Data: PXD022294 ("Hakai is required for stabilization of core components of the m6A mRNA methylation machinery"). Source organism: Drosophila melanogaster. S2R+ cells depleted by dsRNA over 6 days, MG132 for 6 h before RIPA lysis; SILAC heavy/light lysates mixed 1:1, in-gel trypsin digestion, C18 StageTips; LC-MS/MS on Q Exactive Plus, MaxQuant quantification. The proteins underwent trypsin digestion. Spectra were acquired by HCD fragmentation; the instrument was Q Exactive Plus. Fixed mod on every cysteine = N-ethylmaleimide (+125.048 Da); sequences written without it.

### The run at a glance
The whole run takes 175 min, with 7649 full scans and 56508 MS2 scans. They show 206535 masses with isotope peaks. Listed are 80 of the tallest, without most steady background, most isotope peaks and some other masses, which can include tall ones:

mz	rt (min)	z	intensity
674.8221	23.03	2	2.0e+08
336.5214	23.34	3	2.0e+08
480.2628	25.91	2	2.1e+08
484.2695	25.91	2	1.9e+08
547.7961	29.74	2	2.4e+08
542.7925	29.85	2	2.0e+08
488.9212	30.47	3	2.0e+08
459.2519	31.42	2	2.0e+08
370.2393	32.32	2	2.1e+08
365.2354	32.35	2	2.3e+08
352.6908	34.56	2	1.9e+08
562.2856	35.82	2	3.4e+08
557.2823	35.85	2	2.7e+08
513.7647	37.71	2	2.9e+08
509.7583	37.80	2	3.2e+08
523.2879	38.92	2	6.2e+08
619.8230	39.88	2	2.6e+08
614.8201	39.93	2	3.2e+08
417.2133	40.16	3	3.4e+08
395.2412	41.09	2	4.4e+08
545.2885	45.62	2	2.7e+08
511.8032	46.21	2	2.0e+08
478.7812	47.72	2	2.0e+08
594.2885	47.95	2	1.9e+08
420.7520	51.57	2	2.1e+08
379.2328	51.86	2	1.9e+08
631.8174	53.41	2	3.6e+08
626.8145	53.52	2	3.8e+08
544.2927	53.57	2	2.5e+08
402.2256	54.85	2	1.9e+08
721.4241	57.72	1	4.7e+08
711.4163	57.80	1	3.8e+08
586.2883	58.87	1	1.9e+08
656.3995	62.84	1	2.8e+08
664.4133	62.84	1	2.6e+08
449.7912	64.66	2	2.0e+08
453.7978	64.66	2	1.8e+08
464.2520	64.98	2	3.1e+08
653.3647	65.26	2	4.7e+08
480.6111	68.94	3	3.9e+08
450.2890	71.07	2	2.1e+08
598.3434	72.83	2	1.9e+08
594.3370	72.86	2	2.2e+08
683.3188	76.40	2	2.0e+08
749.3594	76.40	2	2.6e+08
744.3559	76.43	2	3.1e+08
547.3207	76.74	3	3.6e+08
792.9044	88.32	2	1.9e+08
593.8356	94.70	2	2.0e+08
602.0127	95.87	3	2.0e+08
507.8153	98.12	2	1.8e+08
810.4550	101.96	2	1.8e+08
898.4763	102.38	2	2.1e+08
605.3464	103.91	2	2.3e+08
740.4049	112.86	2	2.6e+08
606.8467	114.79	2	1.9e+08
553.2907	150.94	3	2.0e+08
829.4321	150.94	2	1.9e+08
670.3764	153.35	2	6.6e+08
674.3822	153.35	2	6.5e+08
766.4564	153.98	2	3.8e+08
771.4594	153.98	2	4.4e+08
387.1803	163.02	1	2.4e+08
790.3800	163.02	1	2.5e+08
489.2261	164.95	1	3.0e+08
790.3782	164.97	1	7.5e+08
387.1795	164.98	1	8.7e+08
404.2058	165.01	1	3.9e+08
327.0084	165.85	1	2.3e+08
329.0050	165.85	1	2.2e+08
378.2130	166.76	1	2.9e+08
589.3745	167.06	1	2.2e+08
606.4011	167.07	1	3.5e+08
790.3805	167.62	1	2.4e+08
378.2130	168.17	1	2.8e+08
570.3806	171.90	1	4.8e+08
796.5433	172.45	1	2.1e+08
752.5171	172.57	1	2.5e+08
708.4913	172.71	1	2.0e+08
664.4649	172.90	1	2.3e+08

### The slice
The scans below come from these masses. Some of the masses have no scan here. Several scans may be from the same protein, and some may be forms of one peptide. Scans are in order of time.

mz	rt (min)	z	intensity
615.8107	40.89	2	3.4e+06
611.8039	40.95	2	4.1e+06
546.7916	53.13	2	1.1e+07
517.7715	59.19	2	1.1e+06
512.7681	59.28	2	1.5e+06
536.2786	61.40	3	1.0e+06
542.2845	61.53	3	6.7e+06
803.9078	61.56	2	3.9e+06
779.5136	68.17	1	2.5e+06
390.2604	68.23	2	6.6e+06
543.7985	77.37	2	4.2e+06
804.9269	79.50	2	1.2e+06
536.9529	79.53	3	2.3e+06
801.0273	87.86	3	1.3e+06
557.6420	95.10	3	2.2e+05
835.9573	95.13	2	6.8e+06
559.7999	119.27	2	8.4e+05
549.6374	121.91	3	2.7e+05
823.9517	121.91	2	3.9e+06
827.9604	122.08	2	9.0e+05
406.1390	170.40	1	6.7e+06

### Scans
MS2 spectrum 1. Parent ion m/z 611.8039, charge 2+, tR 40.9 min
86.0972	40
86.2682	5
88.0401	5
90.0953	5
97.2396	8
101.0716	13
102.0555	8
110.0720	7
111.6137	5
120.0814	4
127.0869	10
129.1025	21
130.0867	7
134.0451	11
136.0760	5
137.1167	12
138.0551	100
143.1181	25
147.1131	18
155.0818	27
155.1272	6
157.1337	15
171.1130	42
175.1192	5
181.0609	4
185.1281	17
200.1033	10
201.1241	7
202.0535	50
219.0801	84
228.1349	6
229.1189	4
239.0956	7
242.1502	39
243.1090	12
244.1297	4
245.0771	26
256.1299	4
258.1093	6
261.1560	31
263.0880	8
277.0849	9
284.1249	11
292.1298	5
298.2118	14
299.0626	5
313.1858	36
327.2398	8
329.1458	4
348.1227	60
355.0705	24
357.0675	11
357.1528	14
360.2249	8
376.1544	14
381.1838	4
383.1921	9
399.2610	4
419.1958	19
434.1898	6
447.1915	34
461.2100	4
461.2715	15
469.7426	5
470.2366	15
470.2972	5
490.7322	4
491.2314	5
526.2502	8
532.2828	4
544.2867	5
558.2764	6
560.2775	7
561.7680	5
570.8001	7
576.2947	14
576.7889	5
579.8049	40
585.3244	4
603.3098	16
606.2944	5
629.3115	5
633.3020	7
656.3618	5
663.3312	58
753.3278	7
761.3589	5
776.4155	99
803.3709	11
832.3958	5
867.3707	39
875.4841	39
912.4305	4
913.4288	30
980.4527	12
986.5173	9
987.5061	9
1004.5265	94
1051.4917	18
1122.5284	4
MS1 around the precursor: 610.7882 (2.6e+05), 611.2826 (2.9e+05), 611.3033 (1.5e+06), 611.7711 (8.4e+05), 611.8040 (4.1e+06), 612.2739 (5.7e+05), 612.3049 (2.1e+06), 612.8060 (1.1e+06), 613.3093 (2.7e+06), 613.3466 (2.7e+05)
Peak labels: y(1) +K 147.11, y(2) +N 261.16, y(3) +V 360.22, y(4) +T 461.27, y(5) +D 576.29, y(6) +S 663.33, y(7) +L 776.42, y(8) +V 875.48, y(9) +E 1004.53, b(2) +AM[Oxidation] 219.08, b(3) +E 348.12, b(4) +V 447.19, b(5) +L 560.28, y(1)-H2O 129.10, y(1)-NH3 130.09, y(2)-NH3 244.13, y(9)-H2O 986.52, y(9)-NH3 987.51, b(2)-CH4SO 155.08, b(3)-CH4SO 284.12, b(4)-CH4SO 383.19, a(4) 419.20, a(5) 532.28, p-CH4SO++ 579.80, M[Oxidation]EV internal 376.15, immonium L/I 86.10, immonium D 88.04, immonium E 102.06
Peptide: AM[Oxidation]EVLSDTVNK, firm

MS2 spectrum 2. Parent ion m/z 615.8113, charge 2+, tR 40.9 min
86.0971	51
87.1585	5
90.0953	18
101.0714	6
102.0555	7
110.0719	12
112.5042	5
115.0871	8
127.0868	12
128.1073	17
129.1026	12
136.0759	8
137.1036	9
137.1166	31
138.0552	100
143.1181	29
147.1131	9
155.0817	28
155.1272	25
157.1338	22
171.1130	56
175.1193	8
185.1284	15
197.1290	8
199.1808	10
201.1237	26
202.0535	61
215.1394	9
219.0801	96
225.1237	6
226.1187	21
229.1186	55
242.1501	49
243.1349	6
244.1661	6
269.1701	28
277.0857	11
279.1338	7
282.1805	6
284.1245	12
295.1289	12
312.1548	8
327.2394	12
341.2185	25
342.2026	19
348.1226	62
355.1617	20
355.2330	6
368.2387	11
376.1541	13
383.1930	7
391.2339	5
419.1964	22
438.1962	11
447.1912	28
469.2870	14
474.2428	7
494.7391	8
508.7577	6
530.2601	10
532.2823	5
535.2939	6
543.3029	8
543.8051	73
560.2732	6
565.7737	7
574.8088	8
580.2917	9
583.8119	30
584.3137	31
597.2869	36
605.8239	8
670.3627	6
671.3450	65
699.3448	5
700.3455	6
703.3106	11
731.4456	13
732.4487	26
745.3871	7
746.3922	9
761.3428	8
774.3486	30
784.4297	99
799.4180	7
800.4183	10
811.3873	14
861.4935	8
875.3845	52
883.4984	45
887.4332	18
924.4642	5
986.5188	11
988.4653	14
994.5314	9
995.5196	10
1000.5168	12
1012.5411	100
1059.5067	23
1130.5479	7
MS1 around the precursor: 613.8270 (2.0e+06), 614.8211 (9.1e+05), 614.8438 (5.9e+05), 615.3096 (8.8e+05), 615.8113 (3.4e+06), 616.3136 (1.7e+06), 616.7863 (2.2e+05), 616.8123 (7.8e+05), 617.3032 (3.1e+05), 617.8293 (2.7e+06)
Compared with scan 1, this peptide measures about 8.01 Da heavier. Recurring here: scan 1's b(2), b(3), b(4) and b(5). Moved by the same mass: scan 1's y(1) to 155.13, y(2) to 269.17, y(3) to 368.24, y(4) to 469.29, y(5) to 584.31.
Peak labels: y(1) +K[Label:13C(6)15N(2)] 155.13, y(2) +N 269.17, y(3) +V 368.24, y(4) +T 469.29, y(5) +D 584.31, y(6) +S 671.35, y(7) +L 784.43, y(8) +V 883.50, y(9) +E 1012.54, y(10)++ +M[Oxidation] 580.29, b(2) +AM[Oxidation] 219.08, b(3) +E 348.12, b(4) +V 447.19, b(5) +L 560.27, y(1)-H2O 137.12, y(9)-H2O 994.53, y(9)-NH3 995.52, b(2)-CH4SO 155.08, b(3)-CH4SO 284.12, b(4)-CH4SO 383.19, a(4) 419.20, a(5) 532.28, p-CH4SO++ 583.81, EVL internal 342.20, M[Oxidation]EV internal 376.15, immonium L/I 86.10, immonium E 102.06
Peptide: AM[Oxidation]EVLSDTVNK[Label:13C(6)15N(2)], firm

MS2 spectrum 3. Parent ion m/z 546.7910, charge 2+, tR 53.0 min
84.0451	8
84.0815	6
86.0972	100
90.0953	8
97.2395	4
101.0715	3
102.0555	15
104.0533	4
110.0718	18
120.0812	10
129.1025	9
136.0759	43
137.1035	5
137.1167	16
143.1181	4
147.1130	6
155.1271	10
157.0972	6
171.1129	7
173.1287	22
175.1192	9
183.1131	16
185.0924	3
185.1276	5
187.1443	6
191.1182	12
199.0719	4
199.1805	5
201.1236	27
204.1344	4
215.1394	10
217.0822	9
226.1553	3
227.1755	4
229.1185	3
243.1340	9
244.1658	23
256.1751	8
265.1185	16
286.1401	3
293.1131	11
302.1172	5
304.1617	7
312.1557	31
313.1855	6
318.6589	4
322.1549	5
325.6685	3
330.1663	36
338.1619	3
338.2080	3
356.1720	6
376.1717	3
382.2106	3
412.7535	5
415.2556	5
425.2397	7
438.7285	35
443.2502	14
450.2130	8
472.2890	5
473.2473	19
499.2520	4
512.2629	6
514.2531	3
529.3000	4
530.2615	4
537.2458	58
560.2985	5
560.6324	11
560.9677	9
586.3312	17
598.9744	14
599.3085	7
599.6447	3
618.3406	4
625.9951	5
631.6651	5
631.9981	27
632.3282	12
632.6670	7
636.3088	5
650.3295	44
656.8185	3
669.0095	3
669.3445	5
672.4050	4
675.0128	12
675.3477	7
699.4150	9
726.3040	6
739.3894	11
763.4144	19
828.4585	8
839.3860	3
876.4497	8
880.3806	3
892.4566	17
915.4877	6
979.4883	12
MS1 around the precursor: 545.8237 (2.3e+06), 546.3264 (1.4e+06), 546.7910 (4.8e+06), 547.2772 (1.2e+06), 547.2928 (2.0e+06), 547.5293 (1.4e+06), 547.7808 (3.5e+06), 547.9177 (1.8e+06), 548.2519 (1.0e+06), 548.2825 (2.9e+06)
Peak labels: y(1) +R 175.12, y(2) +M[Oxidation] 322.15, y(3) +Q 450.21, y(4) +S 537.25, y(5) +L 650.33, y(5)++ 325.67, y(6) +L 763.41, y(6)++ 382.21, y(7) +E 892.46, y(8) +S 979.49, b(2) +LS 201.12, b(3) +E 330.17, b(4) +L 443.25, y(4)-CH4SO 473.25, y(5)-CH4SO 586.33, y(6)-CH4SO 699.42, y(7)-CH4SO 828.46, y(8)-CH4SO 915.49, b(2)-H2O 183.11, b(3)-H2O 312.16, b(4)-H2O 425.24, a(2) 173.13, a(4) 415.26, SE-H2O internal 199.07, LL-CO internal 199.18, EL-CO internal 215.14, SE internal 217.08, LL internal 227.18, EL internal 243.13, immonium E-H2O 84.05, immonium L/I 86.10, immonium Q 101.07, immonium E 102.06, immonium M 104.05
Peptide: LSELLSQM[Oxidation]R, firm

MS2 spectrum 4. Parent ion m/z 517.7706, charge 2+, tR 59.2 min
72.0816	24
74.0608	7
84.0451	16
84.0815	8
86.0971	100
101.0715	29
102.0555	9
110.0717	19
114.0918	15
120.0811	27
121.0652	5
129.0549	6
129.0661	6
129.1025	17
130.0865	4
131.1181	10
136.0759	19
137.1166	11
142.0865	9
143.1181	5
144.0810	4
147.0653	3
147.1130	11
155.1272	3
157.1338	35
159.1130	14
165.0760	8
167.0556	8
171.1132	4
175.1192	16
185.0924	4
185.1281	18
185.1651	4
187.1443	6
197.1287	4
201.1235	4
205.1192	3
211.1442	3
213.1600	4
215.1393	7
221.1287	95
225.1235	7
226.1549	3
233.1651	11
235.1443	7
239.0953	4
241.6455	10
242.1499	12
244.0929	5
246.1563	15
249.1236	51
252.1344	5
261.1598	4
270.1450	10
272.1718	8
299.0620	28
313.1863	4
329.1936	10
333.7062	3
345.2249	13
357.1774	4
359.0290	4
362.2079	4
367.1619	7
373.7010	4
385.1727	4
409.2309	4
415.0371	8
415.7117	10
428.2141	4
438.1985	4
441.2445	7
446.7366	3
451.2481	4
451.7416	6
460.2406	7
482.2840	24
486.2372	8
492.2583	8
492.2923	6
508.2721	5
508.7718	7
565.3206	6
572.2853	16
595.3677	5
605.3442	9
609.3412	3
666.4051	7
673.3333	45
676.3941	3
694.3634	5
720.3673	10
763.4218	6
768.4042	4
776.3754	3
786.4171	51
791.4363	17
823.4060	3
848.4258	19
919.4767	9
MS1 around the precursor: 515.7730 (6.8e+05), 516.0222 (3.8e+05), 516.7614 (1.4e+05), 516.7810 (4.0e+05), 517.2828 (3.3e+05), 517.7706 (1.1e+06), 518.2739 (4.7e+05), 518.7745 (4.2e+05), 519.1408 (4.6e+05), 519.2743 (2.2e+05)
Peak labels: y(1) +R[Label:13C(6)15N(4)] 185.13, y(2) +Q 313.19, y(3) +Q 441.24, y(4) +M 572.29, y(5) +T 673.33, y(6) +L 786.42, b(2) +TF 249.12, b(3) +L 362.21, y(6)-H2O 768.40, a(1) 74.06, a(2) 221.13, immonium Q-NH3 84.05, immonium L/I 86.10, immonium Q 101.07, immonium F 120.08
Peptide: TFLTMQQR[Label:13C(6)15N(4)], firm

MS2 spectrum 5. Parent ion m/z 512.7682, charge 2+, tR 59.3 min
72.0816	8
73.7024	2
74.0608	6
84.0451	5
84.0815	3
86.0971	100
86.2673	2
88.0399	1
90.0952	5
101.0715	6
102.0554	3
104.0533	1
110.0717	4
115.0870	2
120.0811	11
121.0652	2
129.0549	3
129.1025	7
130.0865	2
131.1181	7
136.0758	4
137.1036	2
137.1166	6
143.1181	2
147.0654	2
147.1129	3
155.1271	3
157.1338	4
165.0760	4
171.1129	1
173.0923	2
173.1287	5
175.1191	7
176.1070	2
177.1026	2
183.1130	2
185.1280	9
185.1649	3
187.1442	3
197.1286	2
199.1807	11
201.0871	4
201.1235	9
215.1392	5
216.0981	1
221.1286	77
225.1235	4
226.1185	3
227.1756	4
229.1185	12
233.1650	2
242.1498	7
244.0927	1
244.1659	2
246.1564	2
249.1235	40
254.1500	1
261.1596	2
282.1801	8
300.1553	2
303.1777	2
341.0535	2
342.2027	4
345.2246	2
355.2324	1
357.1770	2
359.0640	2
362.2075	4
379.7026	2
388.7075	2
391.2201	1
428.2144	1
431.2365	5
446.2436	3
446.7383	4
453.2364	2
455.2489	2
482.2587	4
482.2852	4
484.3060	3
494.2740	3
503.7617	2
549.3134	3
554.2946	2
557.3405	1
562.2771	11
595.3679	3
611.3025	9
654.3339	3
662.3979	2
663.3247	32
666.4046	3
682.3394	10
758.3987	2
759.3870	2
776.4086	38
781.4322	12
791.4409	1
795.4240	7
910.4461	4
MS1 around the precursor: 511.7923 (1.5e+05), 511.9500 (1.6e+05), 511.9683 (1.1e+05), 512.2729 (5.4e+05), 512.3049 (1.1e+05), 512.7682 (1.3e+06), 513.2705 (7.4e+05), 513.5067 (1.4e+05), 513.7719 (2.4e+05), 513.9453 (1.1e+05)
Relative to scan 4, the neutral mass is about 10.00 Da lighter. Shared peaks include that scan's b(2) and b(3). Shifted by that mass: scan 4's y(1) to 175.12, y(2) to 303.18, y(3) to 431.24, y(4) to 562.28, y(5) to 663.32.
Peak labels: y(1) +R 175.12, y(2) +Q 303.18, y(3) +Q 431.24, y(4) +M 562.28, y(5) +T 663.32, y(6) +L 776.41, y(6)++ 388.71, b(2) +TF 249.12, b(3) +L 362.21, y(6)-H2O 758.40, y(6)-NH3 759.39, y(6)-H2O++ 379.70, y(7)-H2O++ 453.24, a(1) 74.06, a(2) 221.13, p-H2O++ 503.76, LT-CO internal 187.14, LT-H2O internal 197.13, LT internal 215.14, FL-CO internal 233.17, FL internal 261.16, immonium Q-NH3 84.05, immonium L/I 86.10, immonium Q 101.07, immonium M 104.05, immonium F 120.08
Peptide: TFLTMQQR, firm

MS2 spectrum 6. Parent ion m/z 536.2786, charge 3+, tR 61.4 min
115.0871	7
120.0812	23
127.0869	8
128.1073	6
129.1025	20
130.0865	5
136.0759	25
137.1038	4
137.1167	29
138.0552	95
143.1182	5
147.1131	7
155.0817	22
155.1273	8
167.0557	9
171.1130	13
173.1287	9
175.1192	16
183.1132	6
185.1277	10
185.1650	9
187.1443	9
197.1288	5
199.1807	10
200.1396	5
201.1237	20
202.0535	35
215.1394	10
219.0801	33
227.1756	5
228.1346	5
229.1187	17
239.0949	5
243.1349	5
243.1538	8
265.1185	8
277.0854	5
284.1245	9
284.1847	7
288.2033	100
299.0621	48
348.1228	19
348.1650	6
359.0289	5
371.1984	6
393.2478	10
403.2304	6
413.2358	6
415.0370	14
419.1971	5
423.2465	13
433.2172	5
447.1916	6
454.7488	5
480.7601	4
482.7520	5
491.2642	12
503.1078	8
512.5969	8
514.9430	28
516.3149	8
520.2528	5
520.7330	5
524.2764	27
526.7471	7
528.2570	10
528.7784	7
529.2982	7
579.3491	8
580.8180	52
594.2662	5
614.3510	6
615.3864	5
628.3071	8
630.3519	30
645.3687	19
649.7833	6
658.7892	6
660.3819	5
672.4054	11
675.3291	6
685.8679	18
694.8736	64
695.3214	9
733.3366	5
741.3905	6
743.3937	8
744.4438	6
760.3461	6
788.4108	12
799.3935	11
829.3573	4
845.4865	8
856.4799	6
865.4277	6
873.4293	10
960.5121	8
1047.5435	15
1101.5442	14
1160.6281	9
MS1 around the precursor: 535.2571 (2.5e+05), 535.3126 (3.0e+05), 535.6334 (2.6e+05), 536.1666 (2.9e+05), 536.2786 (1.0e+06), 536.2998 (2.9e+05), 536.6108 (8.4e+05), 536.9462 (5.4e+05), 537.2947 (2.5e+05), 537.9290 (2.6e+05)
Compared with scan 1, this peptide measures about 384.22 Da heavier. Recurring here: scan 1's b(2), b(3) and b(4). Shifted by that mass: that scan's y(2) to 645.37 (y(5) here), y(3) to 744.44 (y(6) here), y(4) to 845.49 (y(7) here), y(5) to 960.51 (y(8) here), y(6) to 1047.54 (y(9) here).
Peak labels: y(1) +R 175.12, y(2) +L 288.20, y(3) +D 403.23, y(5) +NK 645.37, y(6) +V 744.44, y(7) +T 845.49, y(7)++ 423.25, y(8) +D 960.51, y(8)++ 480.76, y(9) +S 1047.54, y(9)++ 524.28, y(10) +L 1160.63, y(10)++ 580.82, y(11)++ +V 630.35, y(12)++ +E 694.87, y(13)+++ +M[Oxidation] 512.60, b(2) +AM[Oxidation] 219.08, b(3) +E 348.12, b(4) +V 447.19, y(12)-H2O++ 685.87, b(2)-CH4SO 155.08, b(3)-CH4SO 284.12, a(4) 419.20, p-CH4SO+++ 514.94
Peptide: AM[Oxidation]EVLSDTVNKDLR, firm

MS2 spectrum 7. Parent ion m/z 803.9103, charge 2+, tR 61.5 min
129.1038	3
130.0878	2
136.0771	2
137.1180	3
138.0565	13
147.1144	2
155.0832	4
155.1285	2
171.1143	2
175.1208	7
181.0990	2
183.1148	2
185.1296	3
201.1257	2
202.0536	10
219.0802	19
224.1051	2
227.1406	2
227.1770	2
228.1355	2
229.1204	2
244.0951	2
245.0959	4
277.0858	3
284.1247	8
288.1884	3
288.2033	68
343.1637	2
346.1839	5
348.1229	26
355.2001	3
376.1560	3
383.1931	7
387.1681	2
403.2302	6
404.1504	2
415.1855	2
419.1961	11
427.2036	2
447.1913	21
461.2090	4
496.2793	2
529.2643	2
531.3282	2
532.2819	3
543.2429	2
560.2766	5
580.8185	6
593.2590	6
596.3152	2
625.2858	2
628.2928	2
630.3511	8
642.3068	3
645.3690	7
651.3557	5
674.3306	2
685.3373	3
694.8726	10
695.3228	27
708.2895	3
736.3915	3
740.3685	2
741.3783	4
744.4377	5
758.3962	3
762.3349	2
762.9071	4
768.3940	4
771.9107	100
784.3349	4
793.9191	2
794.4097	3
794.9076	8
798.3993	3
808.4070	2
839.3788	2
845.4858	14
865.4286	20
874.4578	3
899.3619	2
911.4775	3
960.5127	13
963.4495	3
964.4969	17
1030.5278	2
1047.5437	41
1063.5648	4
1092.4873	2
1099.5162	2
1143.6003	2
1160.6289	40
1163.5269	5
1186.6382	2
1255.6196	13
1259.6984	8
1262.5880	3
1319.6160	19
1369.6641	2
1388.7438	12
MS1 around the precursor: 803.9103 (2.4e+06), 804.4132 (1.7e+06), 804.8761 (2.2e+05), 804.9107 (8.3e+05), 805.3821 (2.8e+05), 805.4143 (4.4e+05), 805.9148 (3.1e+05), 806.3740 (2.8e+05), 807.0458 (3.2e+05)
The same neutral mass as scan 6, in a different charge state and at about the same time. Shared peaks include scan 6's y(6), y(7), y(8), y(9), y(10), y(10)++, y(11)++ and y(12)++.
Peak labels: y(1) +R 175.12, y(2) +L 288.20, y(3) +D 403.23, y(4) +K 531.33, y(5) +N 645.37, y(6) +V 744.44, y(7) +T 845.49, y(8) +D 960.51, y(9) +S 1047.54, y(10) +L 1160.63, y(10)++ 580.82, y(11) +V 1259.70, y(11)++ 630.35, y(12) +E 1388.74, y(12)++ 694.87, y(13)++ +M[Oxidation] 768.39, b(2) +AM[Oxidation] 219.08, b(3) +E 348.12, b(4) +V 447.19, b(5) +L 560.28, b(7) +SD 762.33, b(12) 1319.62, y(9)-NH3 1030.53, y(10)-NH3 1143.60, y(13)-CH4SO++ 736.39, b(2)-CH4SO 155.08, b(3)-CH4SO 284.12, b(4)-CH4SO 383.19, b(5)-CH4SO 496.28, b(12)-CH4SO 1255.62, a(4) 419.20, a(5) 532.28, p-CH4SO++ 771.91, p-H2O++ 794.91, LS-H2O internal 183.11, LS internal 201.13, EV internal 229.12, M[Oxidation]E internal 277.09, M[Oxidation]EV internal 376.16
Peptide: AM[Oxidation]EVLSDTVNKDLR, firm
Likely also present: LGEDQVVGLPHDGNR/2 at m/z 803.40, with b(2) 171.11, y(3) 346.18, b(4) 415.19, y(4) 461.21, b(5) 543.24, b(6) 642.31, y(6) 695.32, b(7) 741.38, b(8) 798.40, y(7) 808.41, y(8) 865.43, y(9) 964.50, y(10) 1063.56

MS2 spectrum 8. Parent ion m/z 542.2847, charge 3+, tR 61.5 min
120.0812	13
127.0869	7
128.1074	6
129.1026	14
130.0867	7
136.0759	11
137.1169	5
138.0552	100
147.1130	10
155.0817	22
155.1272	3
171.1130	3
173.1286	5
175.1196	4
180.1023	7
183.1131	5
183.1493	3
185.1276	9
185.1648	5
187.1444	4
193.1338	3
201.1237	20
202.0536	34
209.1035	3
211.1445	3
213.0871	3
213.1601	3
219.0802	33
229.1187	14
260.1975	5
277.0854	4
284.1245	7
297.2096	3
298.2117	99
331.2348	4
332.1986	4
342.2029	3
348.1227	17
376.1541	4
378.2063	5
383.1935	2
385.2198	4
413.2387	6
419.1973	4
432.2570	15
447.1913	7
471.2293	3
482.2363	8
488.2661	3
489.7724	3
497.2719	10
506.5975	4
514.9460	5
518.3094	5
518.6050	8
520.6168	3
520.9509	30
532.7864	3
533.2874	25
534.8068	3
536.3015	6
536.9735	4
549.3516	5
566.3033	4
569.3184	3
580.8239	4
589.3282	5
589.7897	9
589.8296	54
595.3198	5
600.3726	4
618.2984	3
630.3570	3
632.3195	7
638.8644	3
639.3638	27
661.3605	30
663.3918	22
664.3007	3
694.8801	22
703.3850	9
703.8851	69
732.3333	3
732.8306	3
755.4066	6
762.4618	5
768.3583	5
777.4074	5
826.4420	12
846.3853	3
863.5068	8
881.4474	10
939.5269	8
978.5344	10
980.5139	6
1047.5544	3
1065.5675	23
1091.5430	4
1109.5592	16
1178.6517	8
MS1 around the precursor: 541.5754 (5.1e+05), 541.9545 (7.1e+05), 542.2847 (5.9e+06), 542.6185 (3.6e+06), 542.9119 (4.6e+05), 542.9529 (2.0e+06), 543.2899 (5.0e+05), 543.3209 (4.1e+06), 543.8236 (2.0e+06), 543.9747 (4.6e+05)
Against scan 6, the neutral mass is about 18.02 Da heavier. The peaks in common include scan 6's b(2), b(3) and b(4). Shifted by that mass, divided by the ion's charge: scan 6's y(5) to 663.39, y(6) to 762.46, y(7) to 863.51, y(7)++ to 432.26, y(8) to 978.53.
Peak labels: y(1) +R[Label:13C(6)15N(4)] 185.13, y(2) +L 298.21, y(3) +D 413.24, y(4) +K[Label:13C(6)15N(2)] 549.35, y(5) +N 663.39, y(5)++ 332.20, y(6) +V 762.46, y(7) +T 863.51, y(7)++ 432.26, y(8) +D 978.53, y(8)++ 489.77, y(9) +S 1065.57, y(9)++ 533.29, y(10) +L 1178.65, y(10)++ 589.83, y(11)++ +V 639.36, y(12)++ +E 703.89, y(13)++ +M[Oxidation] 777.41, y(13)+++ 518.61, b(2) +AM[Oxidation] 219.08, b(3) +E 348.12, b(4) +V 447.19, y(9)-H2O 1047.55, y(10)-H2O++ 580.82, y(11)-H2O++ 630.36, y(12)-H2O++ 694.88, b(2)-CH4SO 155.08, b(3)-CH4SO 284.12, b(4)-CH4SO 383.19, a(4) 419.20, p-CH4SO+++ 520.95, LS-CO internal 173.13, LS-H2O internal 183.11, VL-CO internal 185.16, LS internal 201.12, VL internal 213.16, EV internal 229.12, M[Oxidation]E internal 277.09, EVL internal 342.20, M[Oxidation]EV internal 376.15
Peptide: AM[Oxidation]EVLSDTVNK[Label:13C(6)15N(2)]DLR[Label:13C(6)15N(4)], firm

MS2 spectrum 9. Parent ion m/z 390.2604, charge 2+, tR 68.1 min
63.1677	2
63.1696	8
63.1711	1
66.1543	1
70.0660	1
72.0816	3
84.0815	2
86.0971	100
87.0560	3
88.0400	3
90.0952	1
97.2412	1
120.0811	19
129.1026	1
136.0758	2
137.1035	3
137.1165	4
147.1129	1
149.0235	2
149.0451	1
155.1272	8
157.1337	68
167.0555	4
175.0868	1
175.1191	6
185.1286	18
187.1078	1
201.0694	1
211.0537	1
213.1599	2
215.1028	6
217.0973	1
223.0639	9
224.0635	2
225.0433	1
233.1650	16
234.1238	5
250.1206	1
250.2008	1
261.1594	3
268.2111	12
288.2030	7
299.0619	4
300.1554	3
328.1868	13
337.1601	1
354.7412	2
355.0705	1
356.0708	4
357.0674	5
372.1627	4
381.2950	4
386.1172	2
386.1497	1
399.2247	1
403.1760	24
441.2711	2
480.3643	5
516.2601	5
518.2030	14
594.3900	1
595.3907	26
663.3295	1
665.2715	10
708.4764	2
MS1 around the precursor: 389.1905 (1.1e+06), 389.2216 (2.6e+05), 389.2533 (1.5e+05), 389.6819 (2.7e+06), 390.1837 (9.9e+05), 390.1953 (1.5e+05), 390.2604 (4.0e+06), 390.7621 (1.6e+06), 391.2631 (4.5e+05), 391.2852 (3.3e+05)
Peak labels: y(1) +K[Label:13C(6)15N(2)] 155.13, y(2) +I 268.21, y(3) +I 381.30, y(4) +V 480.36, y(5) +D 595.39, y(6) +L 708.48, y(6)++ 354.74, b(2) +AL 185.13, b(3) +D 300.16, b(4) +V 399.22, y(1)-H2O 137.12, y(2)-H2O 250.20, a(2) 157.13, DV-CO internal 187.11, VI internal 213.16, DV internal 215.10, LDV internal 328.19, LDVI internal 441.27, immonium V 72.08, immonium L/I 86.10, immonium D 88.04
Peptide: ALDVIIK[Label:13C(6)15N(2)], firm

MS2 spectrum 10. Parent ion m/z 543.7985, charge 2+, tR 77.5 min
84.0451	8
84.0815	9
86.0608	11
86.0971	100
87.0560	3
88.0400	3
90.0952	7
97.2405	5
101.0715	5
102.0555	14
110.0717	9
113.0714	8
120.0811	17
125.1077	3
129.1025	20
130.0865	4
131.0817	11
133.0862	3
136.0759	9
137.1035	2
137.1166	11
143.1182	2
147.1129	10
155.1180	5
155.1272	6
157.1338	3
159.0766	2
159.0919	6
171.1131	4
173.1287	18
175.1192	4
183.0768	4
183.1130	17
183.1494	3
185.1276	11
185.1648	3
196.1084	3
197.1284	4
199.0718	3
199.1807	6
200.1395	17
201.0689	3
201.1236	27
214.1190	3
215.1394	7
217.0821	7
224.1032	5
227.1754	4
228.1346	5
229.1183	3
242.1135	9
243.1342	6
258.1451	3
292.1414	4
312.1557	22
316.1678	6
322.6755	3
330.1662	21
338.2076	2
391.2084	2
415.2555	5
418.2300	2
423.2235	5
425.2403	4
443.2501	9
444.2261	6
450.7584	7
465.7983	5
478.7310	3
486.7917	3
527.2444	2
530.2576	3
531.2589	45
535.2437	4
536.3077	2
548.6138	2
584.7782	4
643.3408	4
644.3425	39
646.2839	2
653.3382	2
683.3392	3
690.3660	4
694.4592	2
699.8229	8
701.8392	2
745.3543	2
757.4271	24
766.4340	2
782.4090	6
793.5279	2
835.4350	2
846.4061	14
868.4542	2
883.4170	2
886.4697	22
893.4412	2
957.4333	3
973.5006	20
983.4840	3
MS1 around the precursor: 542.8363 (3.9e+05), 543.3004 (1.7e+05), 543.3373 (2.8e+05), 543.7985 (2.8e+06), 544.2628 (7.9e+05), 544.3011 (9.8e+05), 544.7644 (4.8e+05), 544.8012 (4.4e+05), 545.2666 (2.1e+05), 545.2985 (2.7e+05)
Compared with scan 3, this peptide measures about 5.99 Da lighter. Shared peaks include that scan's b(2), b(3) and b(4). Moved by the same mass, divided by the ion's charge: that scan's y(2) to 316.17, y(3) to 444.23, y(4) to 531.26, y(5) to 644.34, y(5)++ to 322.68.
Peak labels: y(1) +R[Label:13C(6)15N(4)] 185.13, y(2) +M 316.17, y(3) +Q 444.23, y(4) +S 531.26, y(5) +L 644.34, y(5)++ 322.68, y(6) +L 757.43, y(7) +E 886.47, y(8) +S 973.50, b(2) +LS 201.12, b(3) +E 330.17, b(4) +L 443.25, y(7)-H2O 868.45, b(2)-H2O 183.11, b(3)-H2O 312.16, b(4)-H2O 425.24, a(2) 173.13, a(4) 415.26, SE-H2O internal 199.07, LL-CO internal 199.18, EL-CO internal 215.14, SE internal 217.08, LL internal 227.18, EL internal 243.13, immonium E-H2O 84.05, immonium L/I 86.10, immonium Q 101.07, immonium E 102.06
Peptide: LSELLSQMR[Label:13C(6)15N(4)], firm

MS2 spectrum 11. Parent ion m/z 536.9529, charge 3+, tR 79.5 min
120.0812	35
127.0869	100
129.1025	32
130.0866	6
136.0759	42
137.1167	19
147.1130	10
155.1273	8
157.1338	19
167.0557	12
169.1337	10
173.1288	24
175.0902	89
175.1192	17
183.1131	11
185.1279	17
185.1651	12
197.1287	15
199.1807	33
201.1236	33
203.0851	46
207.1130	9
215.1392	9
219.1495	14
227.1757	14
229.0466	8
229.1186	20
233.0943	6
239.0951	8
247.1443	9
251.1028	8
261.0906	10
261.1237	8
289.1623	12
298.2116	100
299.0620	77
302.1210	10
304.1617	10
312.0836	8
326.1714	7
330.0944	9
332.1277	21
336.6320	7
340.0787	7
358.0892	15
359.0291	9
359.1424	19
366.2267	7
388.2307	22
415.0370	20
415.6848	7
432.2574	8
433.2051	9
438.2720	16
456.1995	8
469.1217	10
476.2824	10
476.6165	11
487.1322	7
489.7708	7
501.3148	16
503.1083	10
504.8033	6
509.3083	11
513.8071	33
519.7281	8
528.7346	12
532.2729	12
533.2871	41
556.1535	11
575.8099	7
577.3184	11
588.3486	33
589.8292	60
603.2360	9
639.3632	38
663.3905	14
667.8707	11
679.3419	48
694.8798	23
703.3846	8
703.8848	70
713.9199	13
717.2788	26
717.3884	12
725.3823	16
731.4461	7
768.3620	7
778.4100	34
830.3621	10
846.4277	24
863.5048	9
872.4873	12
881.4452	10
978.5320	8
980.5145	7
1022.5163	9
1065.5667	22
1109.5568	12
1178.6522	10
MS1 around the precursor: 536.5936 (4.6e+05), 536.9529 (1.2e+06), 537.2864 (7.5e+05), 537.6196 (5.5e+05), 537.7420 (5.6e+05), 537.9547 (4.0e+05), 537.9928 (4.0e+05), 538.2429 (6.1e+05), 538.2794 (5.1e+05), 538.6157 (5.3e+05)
Relative to scan 8, the neutral mass is about 16.00 Da lighter. Shared peaks include scan 8's y(8), y(8)++, y(9), y(9)++, y(10), y(10)++, y(11)++ and y(12)++. Moved by the same mass: scan 8's b(2) to 203.09, b(3) to 332.13.
Peak labels: y(1) +R[Label:13C(6)15N(4)] 185.13, y(2) +L 298.21, y(5) +NK[Label:13C(6)15N(2)]D 663.39, y(7) +TV 863.50, y(7)++ 432.26, y(8) +D 978.53, y(8)++ 489.77, y(9) +S 1065.57, y(9)++ 533.29, y(10) +L 1178.65, y(10)++ 589.83, y(11)++ +V 639.36, y(12)++ +E 703.88, b(2) +AM 203.09, b(3) +E 332.13, y(12)-H2O++ 694.88, a(2) 175.09
Peptide: AMEVLSDTVNK[Label:13C(6)15N(2)]DLR[Label:13C(6)15N(4)], firm

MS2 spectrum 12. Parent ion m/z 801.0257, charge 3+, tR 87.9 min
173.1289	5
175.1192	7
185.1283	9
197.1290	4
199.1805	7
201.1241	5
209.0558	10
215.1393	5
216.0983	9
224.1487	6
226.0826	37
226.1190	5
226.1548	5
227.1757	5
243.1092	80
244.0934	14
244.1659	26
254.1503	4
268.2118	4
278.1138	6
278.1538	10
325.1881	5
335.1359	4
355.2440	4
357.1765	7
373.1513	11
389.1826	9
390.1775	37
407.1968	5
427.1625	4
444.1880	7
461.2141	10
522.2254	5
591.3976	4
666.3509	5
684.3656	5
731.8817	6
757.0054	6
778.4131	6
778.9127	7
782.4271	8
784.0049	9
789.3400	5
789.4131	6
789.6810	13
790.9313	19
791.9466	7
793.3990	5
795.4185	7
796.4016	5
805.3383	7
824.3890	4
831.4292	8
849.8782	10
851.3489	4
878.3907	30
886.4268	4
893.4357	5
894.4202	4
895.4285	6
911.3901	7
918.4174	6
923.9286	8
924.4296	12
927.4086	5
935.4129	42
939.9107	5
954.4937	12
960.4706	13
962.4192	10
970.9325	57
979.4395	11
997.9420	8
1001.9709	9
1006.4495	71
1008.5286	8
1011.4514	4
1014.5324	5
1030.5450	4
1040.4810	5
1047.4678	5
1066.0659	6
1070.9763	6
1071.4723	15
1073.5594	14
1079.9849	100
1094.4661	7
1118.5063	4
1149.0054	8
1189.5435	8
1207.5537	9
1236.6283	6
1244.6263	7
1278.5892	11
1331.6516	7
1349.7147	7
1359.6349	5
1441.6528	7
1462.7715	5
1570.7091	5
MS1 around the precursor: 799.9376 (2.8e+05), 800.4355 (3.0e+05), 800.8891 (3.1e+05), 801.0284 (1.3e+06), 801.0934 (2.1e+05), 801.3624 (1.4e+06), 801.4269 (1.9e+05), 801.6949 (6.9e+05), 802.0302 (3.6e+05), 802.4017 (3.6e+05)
Peak labels: y(2) +MK 278.15, y(3) +E 407.20, y(4) +D 522.23, y(7) +EAE 851.35, y(8) +K 979.44, y(9) +D 1094.47, y(10) +L 1207.55, y(11) +A 1278.59, y(12) +Y 1441.65, y(13) +E 1570.71, y(15)++ +GA 849.88, y(16)++ +G 878.39, y(17)++ +N 935.41, y(18)++ +A 970.93, y(19)++ +A 1006.45, y(20)++ +F 1079.98, b(2) +NQ 243.11, b(3) +F 390.18, b(4) +A 461.21, b(19)++ 997.94, y(3)-H2O 389.18, y(8)-NH3 962.42, y(10)-H2O 1189.54, y(20)-H2O++ 1070.98, y(20)-NH3++ 1071.47, b(2)-NH3 226.08, b(3)-NH3 373.15, b(4)-NH3 444.19, AL internal 185.13
Peptide: NQFAANGGAEYALDKEAEDEMK, firm

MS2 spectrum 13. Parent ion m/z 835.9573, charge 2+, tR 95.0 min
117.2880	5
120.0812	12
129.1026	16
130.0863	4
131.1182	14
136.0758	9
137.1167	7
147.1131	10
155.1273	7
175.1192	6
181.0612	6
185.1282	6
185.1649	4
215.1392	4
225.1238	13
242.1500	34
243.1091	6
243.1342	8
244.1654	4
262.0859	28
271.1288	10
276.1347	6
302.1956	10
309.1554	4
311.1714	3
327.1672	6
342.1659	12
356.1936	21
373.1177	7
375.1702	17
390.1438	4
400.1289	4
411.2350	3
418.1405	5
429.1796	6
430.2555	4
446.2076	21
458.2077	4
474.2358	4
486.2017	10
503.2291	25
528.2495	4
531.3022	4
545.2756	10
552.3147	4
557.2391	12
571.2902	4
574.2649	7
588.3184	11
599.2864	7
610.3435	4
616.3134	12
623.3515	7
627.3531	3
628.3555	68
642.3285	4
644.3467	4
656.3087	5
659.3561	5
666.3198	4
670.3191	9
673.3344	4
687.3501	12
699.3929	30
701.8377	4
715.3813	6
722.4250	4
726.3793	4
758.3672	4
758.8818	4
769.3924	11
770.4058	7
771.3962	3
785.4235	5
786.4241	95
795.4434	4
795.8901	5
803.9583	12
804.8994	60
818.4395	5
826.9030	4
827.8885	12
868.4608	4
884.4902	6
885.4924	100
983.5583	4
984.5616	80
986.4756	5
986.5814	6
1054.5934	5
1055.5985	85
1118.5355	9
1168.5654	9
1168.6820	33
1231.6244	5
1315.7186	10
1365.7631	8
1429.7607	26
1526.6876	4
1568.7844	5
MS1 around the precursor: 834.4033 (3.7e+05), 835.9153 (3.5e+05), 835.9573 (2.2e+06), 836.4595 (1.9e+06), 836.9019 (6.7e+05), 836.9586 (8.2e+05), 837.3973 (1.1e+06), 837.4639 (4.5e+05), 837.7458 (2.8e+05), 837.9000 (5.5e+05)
Peak labels: y(1) +K[Label:13C(6)15N(2)] 155.13, y(2) +F 302.20, y(3) +Q 430.26, y(4) +T 531.30, y(5) +P 628.36, y(6) +A 699.39, y(9) +VVS 984.56, y(10) +A 1055.60, y(11) +L 1168.68, y(12) +M[Oxidation] 1315.72, y(13) +N 1429.76, y(13)++ 715.38, b(2) +LQ 242.15, b(3) +N 356.19, b(4) +M[Oxidation] 503.23, b(5) +L 616.31, b(6) +A 687.35, b(7) +V 786.42, b(8) +V 885.49, y(1)-H2O 137.12, y(5)-H2O 610.34, y(13)-CH4SO 1365.76, y(14)-H2O++ 770.41, b(2)-NH3 225.12, b(4)-NH3 486.20, b(5)-CH4SO 552.31, b(5)-NH3 599.29, b(6)-CH4SO 623.35, b(6)-NH3 670.32, b(7)-CH4SO 722.43, b(7)-NH3 769.39, b(8)-NH3 868.46, a(5) 588.32, a(6) 659.36, p-CH4SO++ 803.96, LA internal 185.13, QN internal 243.11, NM[Oxidation] internal 262.09, QF internal 276.13, PTQ-H2O internal 309.16, PTQ internal 327.17, NM[Oxidation]L internal 375.17, QNM[Oxidation] internal 390.14, NM[Oxidation]LA internal 446.21, PTQF internal 474.24, immonium F 120.08
Peptide: LQNM[Oxidation]LAVVSAPTQFK[Label:13C(6)15N(2)], firm

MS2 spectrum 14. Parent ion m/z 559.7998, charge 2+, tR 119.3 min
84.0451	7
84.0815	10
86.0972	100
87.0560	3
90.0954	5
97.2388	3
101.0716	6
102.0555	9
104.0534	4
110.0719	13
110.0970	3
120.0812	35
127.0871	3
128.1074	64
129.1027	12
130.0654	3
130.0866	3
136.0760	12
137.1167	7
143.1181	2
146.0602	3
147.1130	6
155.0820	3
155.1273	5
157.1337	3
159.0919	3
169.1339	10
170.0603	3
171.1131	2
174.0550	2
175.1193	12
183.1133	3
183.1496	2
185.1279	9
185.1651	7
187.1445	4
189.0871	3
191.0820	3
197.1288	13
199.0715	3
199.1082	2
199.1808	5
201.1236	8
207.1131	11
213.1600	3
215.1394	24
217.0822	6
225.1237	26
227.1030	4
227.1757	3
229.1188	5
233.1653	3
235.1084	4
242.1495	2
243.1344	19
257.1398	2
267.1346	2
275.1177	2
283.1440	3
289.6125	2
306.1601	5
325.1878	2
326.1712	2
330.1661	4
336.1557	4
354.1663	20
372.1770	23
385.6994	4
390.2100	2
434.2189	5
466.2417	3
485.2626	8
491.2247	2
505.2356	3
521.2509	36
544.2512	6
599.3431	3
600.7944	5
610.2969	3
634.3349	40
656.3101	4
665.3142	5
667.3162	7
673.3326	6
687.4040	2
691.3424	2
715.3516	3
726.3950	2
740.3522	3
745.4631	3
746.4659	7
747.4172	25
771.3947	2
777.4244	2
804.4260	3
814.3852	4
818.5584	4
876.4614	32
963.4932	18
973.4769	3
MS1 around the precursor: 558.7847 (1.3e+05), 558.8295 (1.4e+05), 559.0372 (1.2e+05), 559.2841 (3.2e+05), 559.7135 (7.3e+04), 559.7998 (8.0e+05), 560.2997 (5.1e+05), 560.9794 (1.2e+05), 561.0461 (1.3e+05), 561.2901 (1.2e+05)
Peak labels: y(1) +R 175.12, y(2) +M 306.16, y(3) +Q 434.22, y(4) +S 521.25, y(5) +L 634.33, y(6) +L 747.42, y(7) +E 876.46, y(8) +S 963.49, b(2) +[Acetyl]-LS 243.13, b(3) +E 372.18, b(4) +L 485.26, b(2)-H2O 225.12, b(3)-H2O 354.17, a(1) 128.11, a(2) 215.14, LS-H2O internal 183.11, SE-CO internal 189.09, SE-H2O internal 199.07, LL-CO internal 199.18, LS internal 201.12, SE internal 217.08, LL internal 227.18, SEL internal 330.17, immonium E-H2O 84.05, immonium L/I 86.10, immonium Q 101.07, immonium E 102.06, immonium M 104.05
Peptide: [Acetyl]-LSELLSQMR, good

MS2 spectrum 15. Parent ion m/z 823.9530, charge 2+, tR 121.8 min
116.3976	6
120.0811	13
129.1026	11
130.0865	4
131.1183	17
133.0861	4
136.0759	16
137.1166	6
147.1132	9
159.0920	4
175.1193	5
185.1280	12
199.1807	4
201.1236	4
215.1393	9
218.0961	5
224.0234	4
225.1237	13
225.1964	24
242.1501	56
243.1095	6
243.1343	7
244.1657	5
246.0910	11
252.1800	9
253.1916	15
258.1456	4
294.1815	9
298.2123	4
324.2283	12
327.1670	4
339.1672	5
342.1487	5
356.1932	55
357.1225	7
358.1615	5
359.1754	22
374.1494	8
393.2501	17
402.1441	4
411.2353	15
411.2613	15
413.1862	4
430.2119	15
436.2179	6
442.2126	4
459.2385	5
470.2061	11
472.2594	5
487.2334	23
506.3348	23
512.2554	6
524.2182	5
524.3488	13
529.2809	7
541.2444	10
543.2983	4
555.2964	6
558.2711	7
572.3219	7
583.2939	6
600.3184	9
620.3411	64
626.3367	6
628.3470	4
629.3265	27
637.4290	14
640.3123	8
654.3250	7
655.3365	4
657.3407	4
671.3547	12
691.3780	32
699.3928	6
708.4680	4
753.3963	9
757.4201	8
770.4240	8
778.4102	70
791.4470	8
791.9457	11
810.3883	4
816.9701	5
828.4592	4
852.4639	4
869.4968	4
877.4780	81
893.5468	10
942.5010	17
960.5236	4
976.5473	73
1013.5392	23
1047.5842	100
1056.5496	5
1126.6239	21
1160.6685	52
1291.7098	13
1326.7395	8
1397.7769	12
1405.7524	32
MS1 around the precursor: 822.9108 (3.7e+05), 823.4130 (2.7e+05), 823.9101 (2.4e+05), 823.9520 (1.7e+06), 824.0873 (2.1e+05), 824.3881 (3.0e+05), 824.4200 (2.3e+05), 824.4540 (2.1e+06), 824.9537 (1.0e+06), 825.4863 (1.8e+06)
Relative to scan 13, the neutral mass is about 24.01 Da lighter. Shared peaks include scan 13's b(2) and b(3). Shifted by that mass: scan 13's y(12) to 1291.71, y(13) to 1405.75.
Peak labels: y(1) +K 147.11, y(2) +F 294.18, y(5) +PTQ 620.34, y(6) +A 691.38, y(7) +S 778.41, y(8) +V 877.48, y(9) +V 976.55, y(10) +A 1047.58, y(11) +L 1160.67, y(12) +M 1291.71, y(13) +N 1405.75, b(2) +LQ 242.15, b(3) +N 356.19, b(4) +M 487.23, b(5) +L 600.32, b(6) +A 671.35, b(7) +V 770.42, b(8) +V 869.50, y(1)-H2O 129.10, y(1)-NH3 130.09, y(11)-NH3++ 572.32, b(2)-NH3 225.12, b(3)-NH3 339.17, b(4)-NH3 470.21, b(5)-NH3 583.29, b(6)-NH3 654.33, b(7)-NH3 753.40, b(8)-NH3 852.46, a(4) 459.24, LA internal 185.13, NM-CO internal 218.10, QN internal 243.11, NM internal 246.09, VSA internal 258.15, PTQ internal 327.17, NML internal 359.18, QNM internal 374.15, NMLA internal 430.21, immonium F 120.08
Peptide: LQNMLAVVSAPTQFK, firm

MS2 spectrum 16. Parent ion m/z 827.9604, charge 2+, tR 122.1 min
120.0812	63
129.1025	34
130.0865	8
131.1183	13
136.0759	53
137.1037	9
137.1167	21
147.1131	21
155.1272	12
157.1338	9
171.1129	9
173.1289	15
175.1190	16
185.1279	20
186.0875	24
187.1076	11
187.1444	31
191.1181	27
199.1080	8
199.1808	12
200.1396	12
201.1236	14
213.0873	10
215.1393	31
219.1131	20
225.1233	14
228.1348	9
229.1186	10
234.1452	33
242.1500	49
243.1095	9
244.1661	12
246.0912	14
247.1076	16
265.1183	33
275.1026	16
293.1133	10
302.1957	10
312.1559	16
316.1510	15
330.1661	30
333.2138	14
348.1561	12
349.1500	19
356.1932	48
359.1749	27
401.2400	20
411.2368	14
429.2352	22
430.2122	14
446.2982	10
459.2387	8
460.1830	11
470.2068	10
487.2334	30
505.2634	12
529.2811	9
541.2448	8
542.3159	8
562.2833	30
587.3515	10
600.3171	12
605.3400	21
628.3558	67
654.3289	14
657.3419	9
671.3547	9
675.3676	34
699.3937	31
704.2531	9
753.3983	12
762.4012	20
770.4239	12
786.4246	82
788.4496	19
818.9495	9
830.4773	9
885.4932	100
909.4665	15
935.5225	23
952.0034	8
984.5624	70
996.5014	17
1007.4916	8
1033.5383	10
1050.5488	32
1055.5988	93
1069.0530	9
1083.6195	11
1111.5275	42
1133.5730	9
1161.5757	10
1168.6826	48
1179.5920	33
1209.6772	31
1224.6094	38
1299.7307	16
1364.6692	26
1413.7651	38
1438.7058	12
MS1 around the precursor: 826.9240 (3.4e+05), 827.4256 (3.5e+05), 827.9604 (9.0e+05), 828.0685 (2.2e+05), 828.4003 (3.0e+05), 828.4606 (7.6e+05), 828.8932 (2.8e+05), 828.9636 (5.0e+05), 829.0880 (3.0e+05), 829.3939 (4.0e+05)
Against scan 15, this peptide measures about 8.01 Da heavier. The peaks in common include that scan's b(2), b(3), b(4), b(5), b(6) and b(7). Shifted by that mass: that scan's y(1) to 155.13, y(2) to 302.20, y(5) to 628.36, y(6) to 699.39, y(7) to 786.42.
Peak labels: y(1) +K[Label:13C(6)15N(2)] 155.13, y(2) +F 302.20, y(5) +PTQ 628.36, y(6) +A 699.39, y(7) +S 786.42, y(8) +V 885.49, y(9) +V 984.56, y(10) +A 1055.60, y(11) +L 1168.68, y(12) +M 1299.73, y(13) +N 1413.77, b(2) +LQ 242.15, b(3) +N 356.19, b(4) +M 487.23, b(5) +L 600.32, b(6) +A 671.35, b(7) +V 770.42, y(1)-H2O 137.12, b(2)-NH3 225.12, b(4)-NH3 470.21, b(6)-NH3 654.33, b(7)-NH3 753.40, a(4) 459.24, p-H2O++ 818.95, NML internal 359.17, NMLA internal 430.21, immonium F 120.08
Peptide: LQNMLAVVSAPTQFK[Label:13C(6)15N(2)], firm

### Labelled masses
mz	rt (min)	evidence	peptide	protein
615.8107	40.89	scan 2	AM[Oxidation]EVLSDTVNK[Label:13C(6)15N(2)]	Nup54
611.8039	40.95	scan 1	AM[Oxidation]EVLSDTVNK	Nup54
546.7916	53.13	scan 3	LSELLSQM[Oxidation]R	Nup54
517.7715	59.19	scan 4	TFLTMQQR[Label:13C(6)15N(4)]	Nup54
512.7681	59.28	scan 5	TFLTMQQR	Nup54
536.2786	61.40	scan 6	AM[Oxidation]EVLSDTVNKDLR	Nup54
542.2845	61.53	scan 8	AM[Oxidation]EVLSDTVNK[Label:13C(6)15N(2)]DLR[Label:13C(6)15N(4)]	Nup54
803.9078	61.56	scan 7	AM[Oxidation]EVLSDTVNKDLR	Nup54
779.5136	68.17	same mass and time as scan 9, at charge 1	ALDVIIK[Label:13C(6)15N(2)]	Nup54
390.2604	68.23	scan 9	ALDVIIK[Label:13C(6)15N(2)]	Nup54
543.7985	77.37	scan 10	LSELLSQMR[Label:13C(6)15N(4)]	Nup54
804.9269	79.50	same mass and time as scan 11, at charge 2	AMEVLSDTVNK[Label:13C(6)15N(2)]DLR[Label:13C(6)15N(4)]	Nup54
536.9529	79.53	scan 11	AMEVLSDTVNK[Label:13C(6)15N(2)]DLR[Label:13C(6)15N(4)]	Nup54
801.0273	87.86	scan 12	NQFAANGGAEYALDKEAEDEMK	Nup54
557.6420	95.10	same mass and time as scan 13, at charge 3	LQNM[Oxidation]LAVVSAPTQFK[Label:13C(6)15N(2)]	Nup54
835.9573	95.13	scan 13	LQNM[Oxidation]LAVVSAPTQFK[Label:13C(6)15N(2)]	Nup54
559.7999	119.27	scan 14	[Acetyl]-LSELLSQMR	Nup54
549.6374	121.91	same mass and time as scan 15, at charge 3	LQNMLAVVSAPTQFK	Nup54
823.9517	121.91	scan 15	LQNMLAVVSAPTQFK	Nup54
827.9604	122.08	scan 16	LQNMLAVVSAPTQFK[Label:13C(6)15N(2)]	Nup54
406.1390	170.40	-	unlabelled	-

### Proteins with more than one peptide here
- Scans 1, 2, 3, 4, 5, 6, 7, 8, 9, 10, 11, 12, 13, 14, 15 and 16: 7 peptides of Probable nucleoporin Nup54 (Nup54, Q9V6B9). These scans cover residues 523-537, 540-548 and 552-602 of its 610 residues.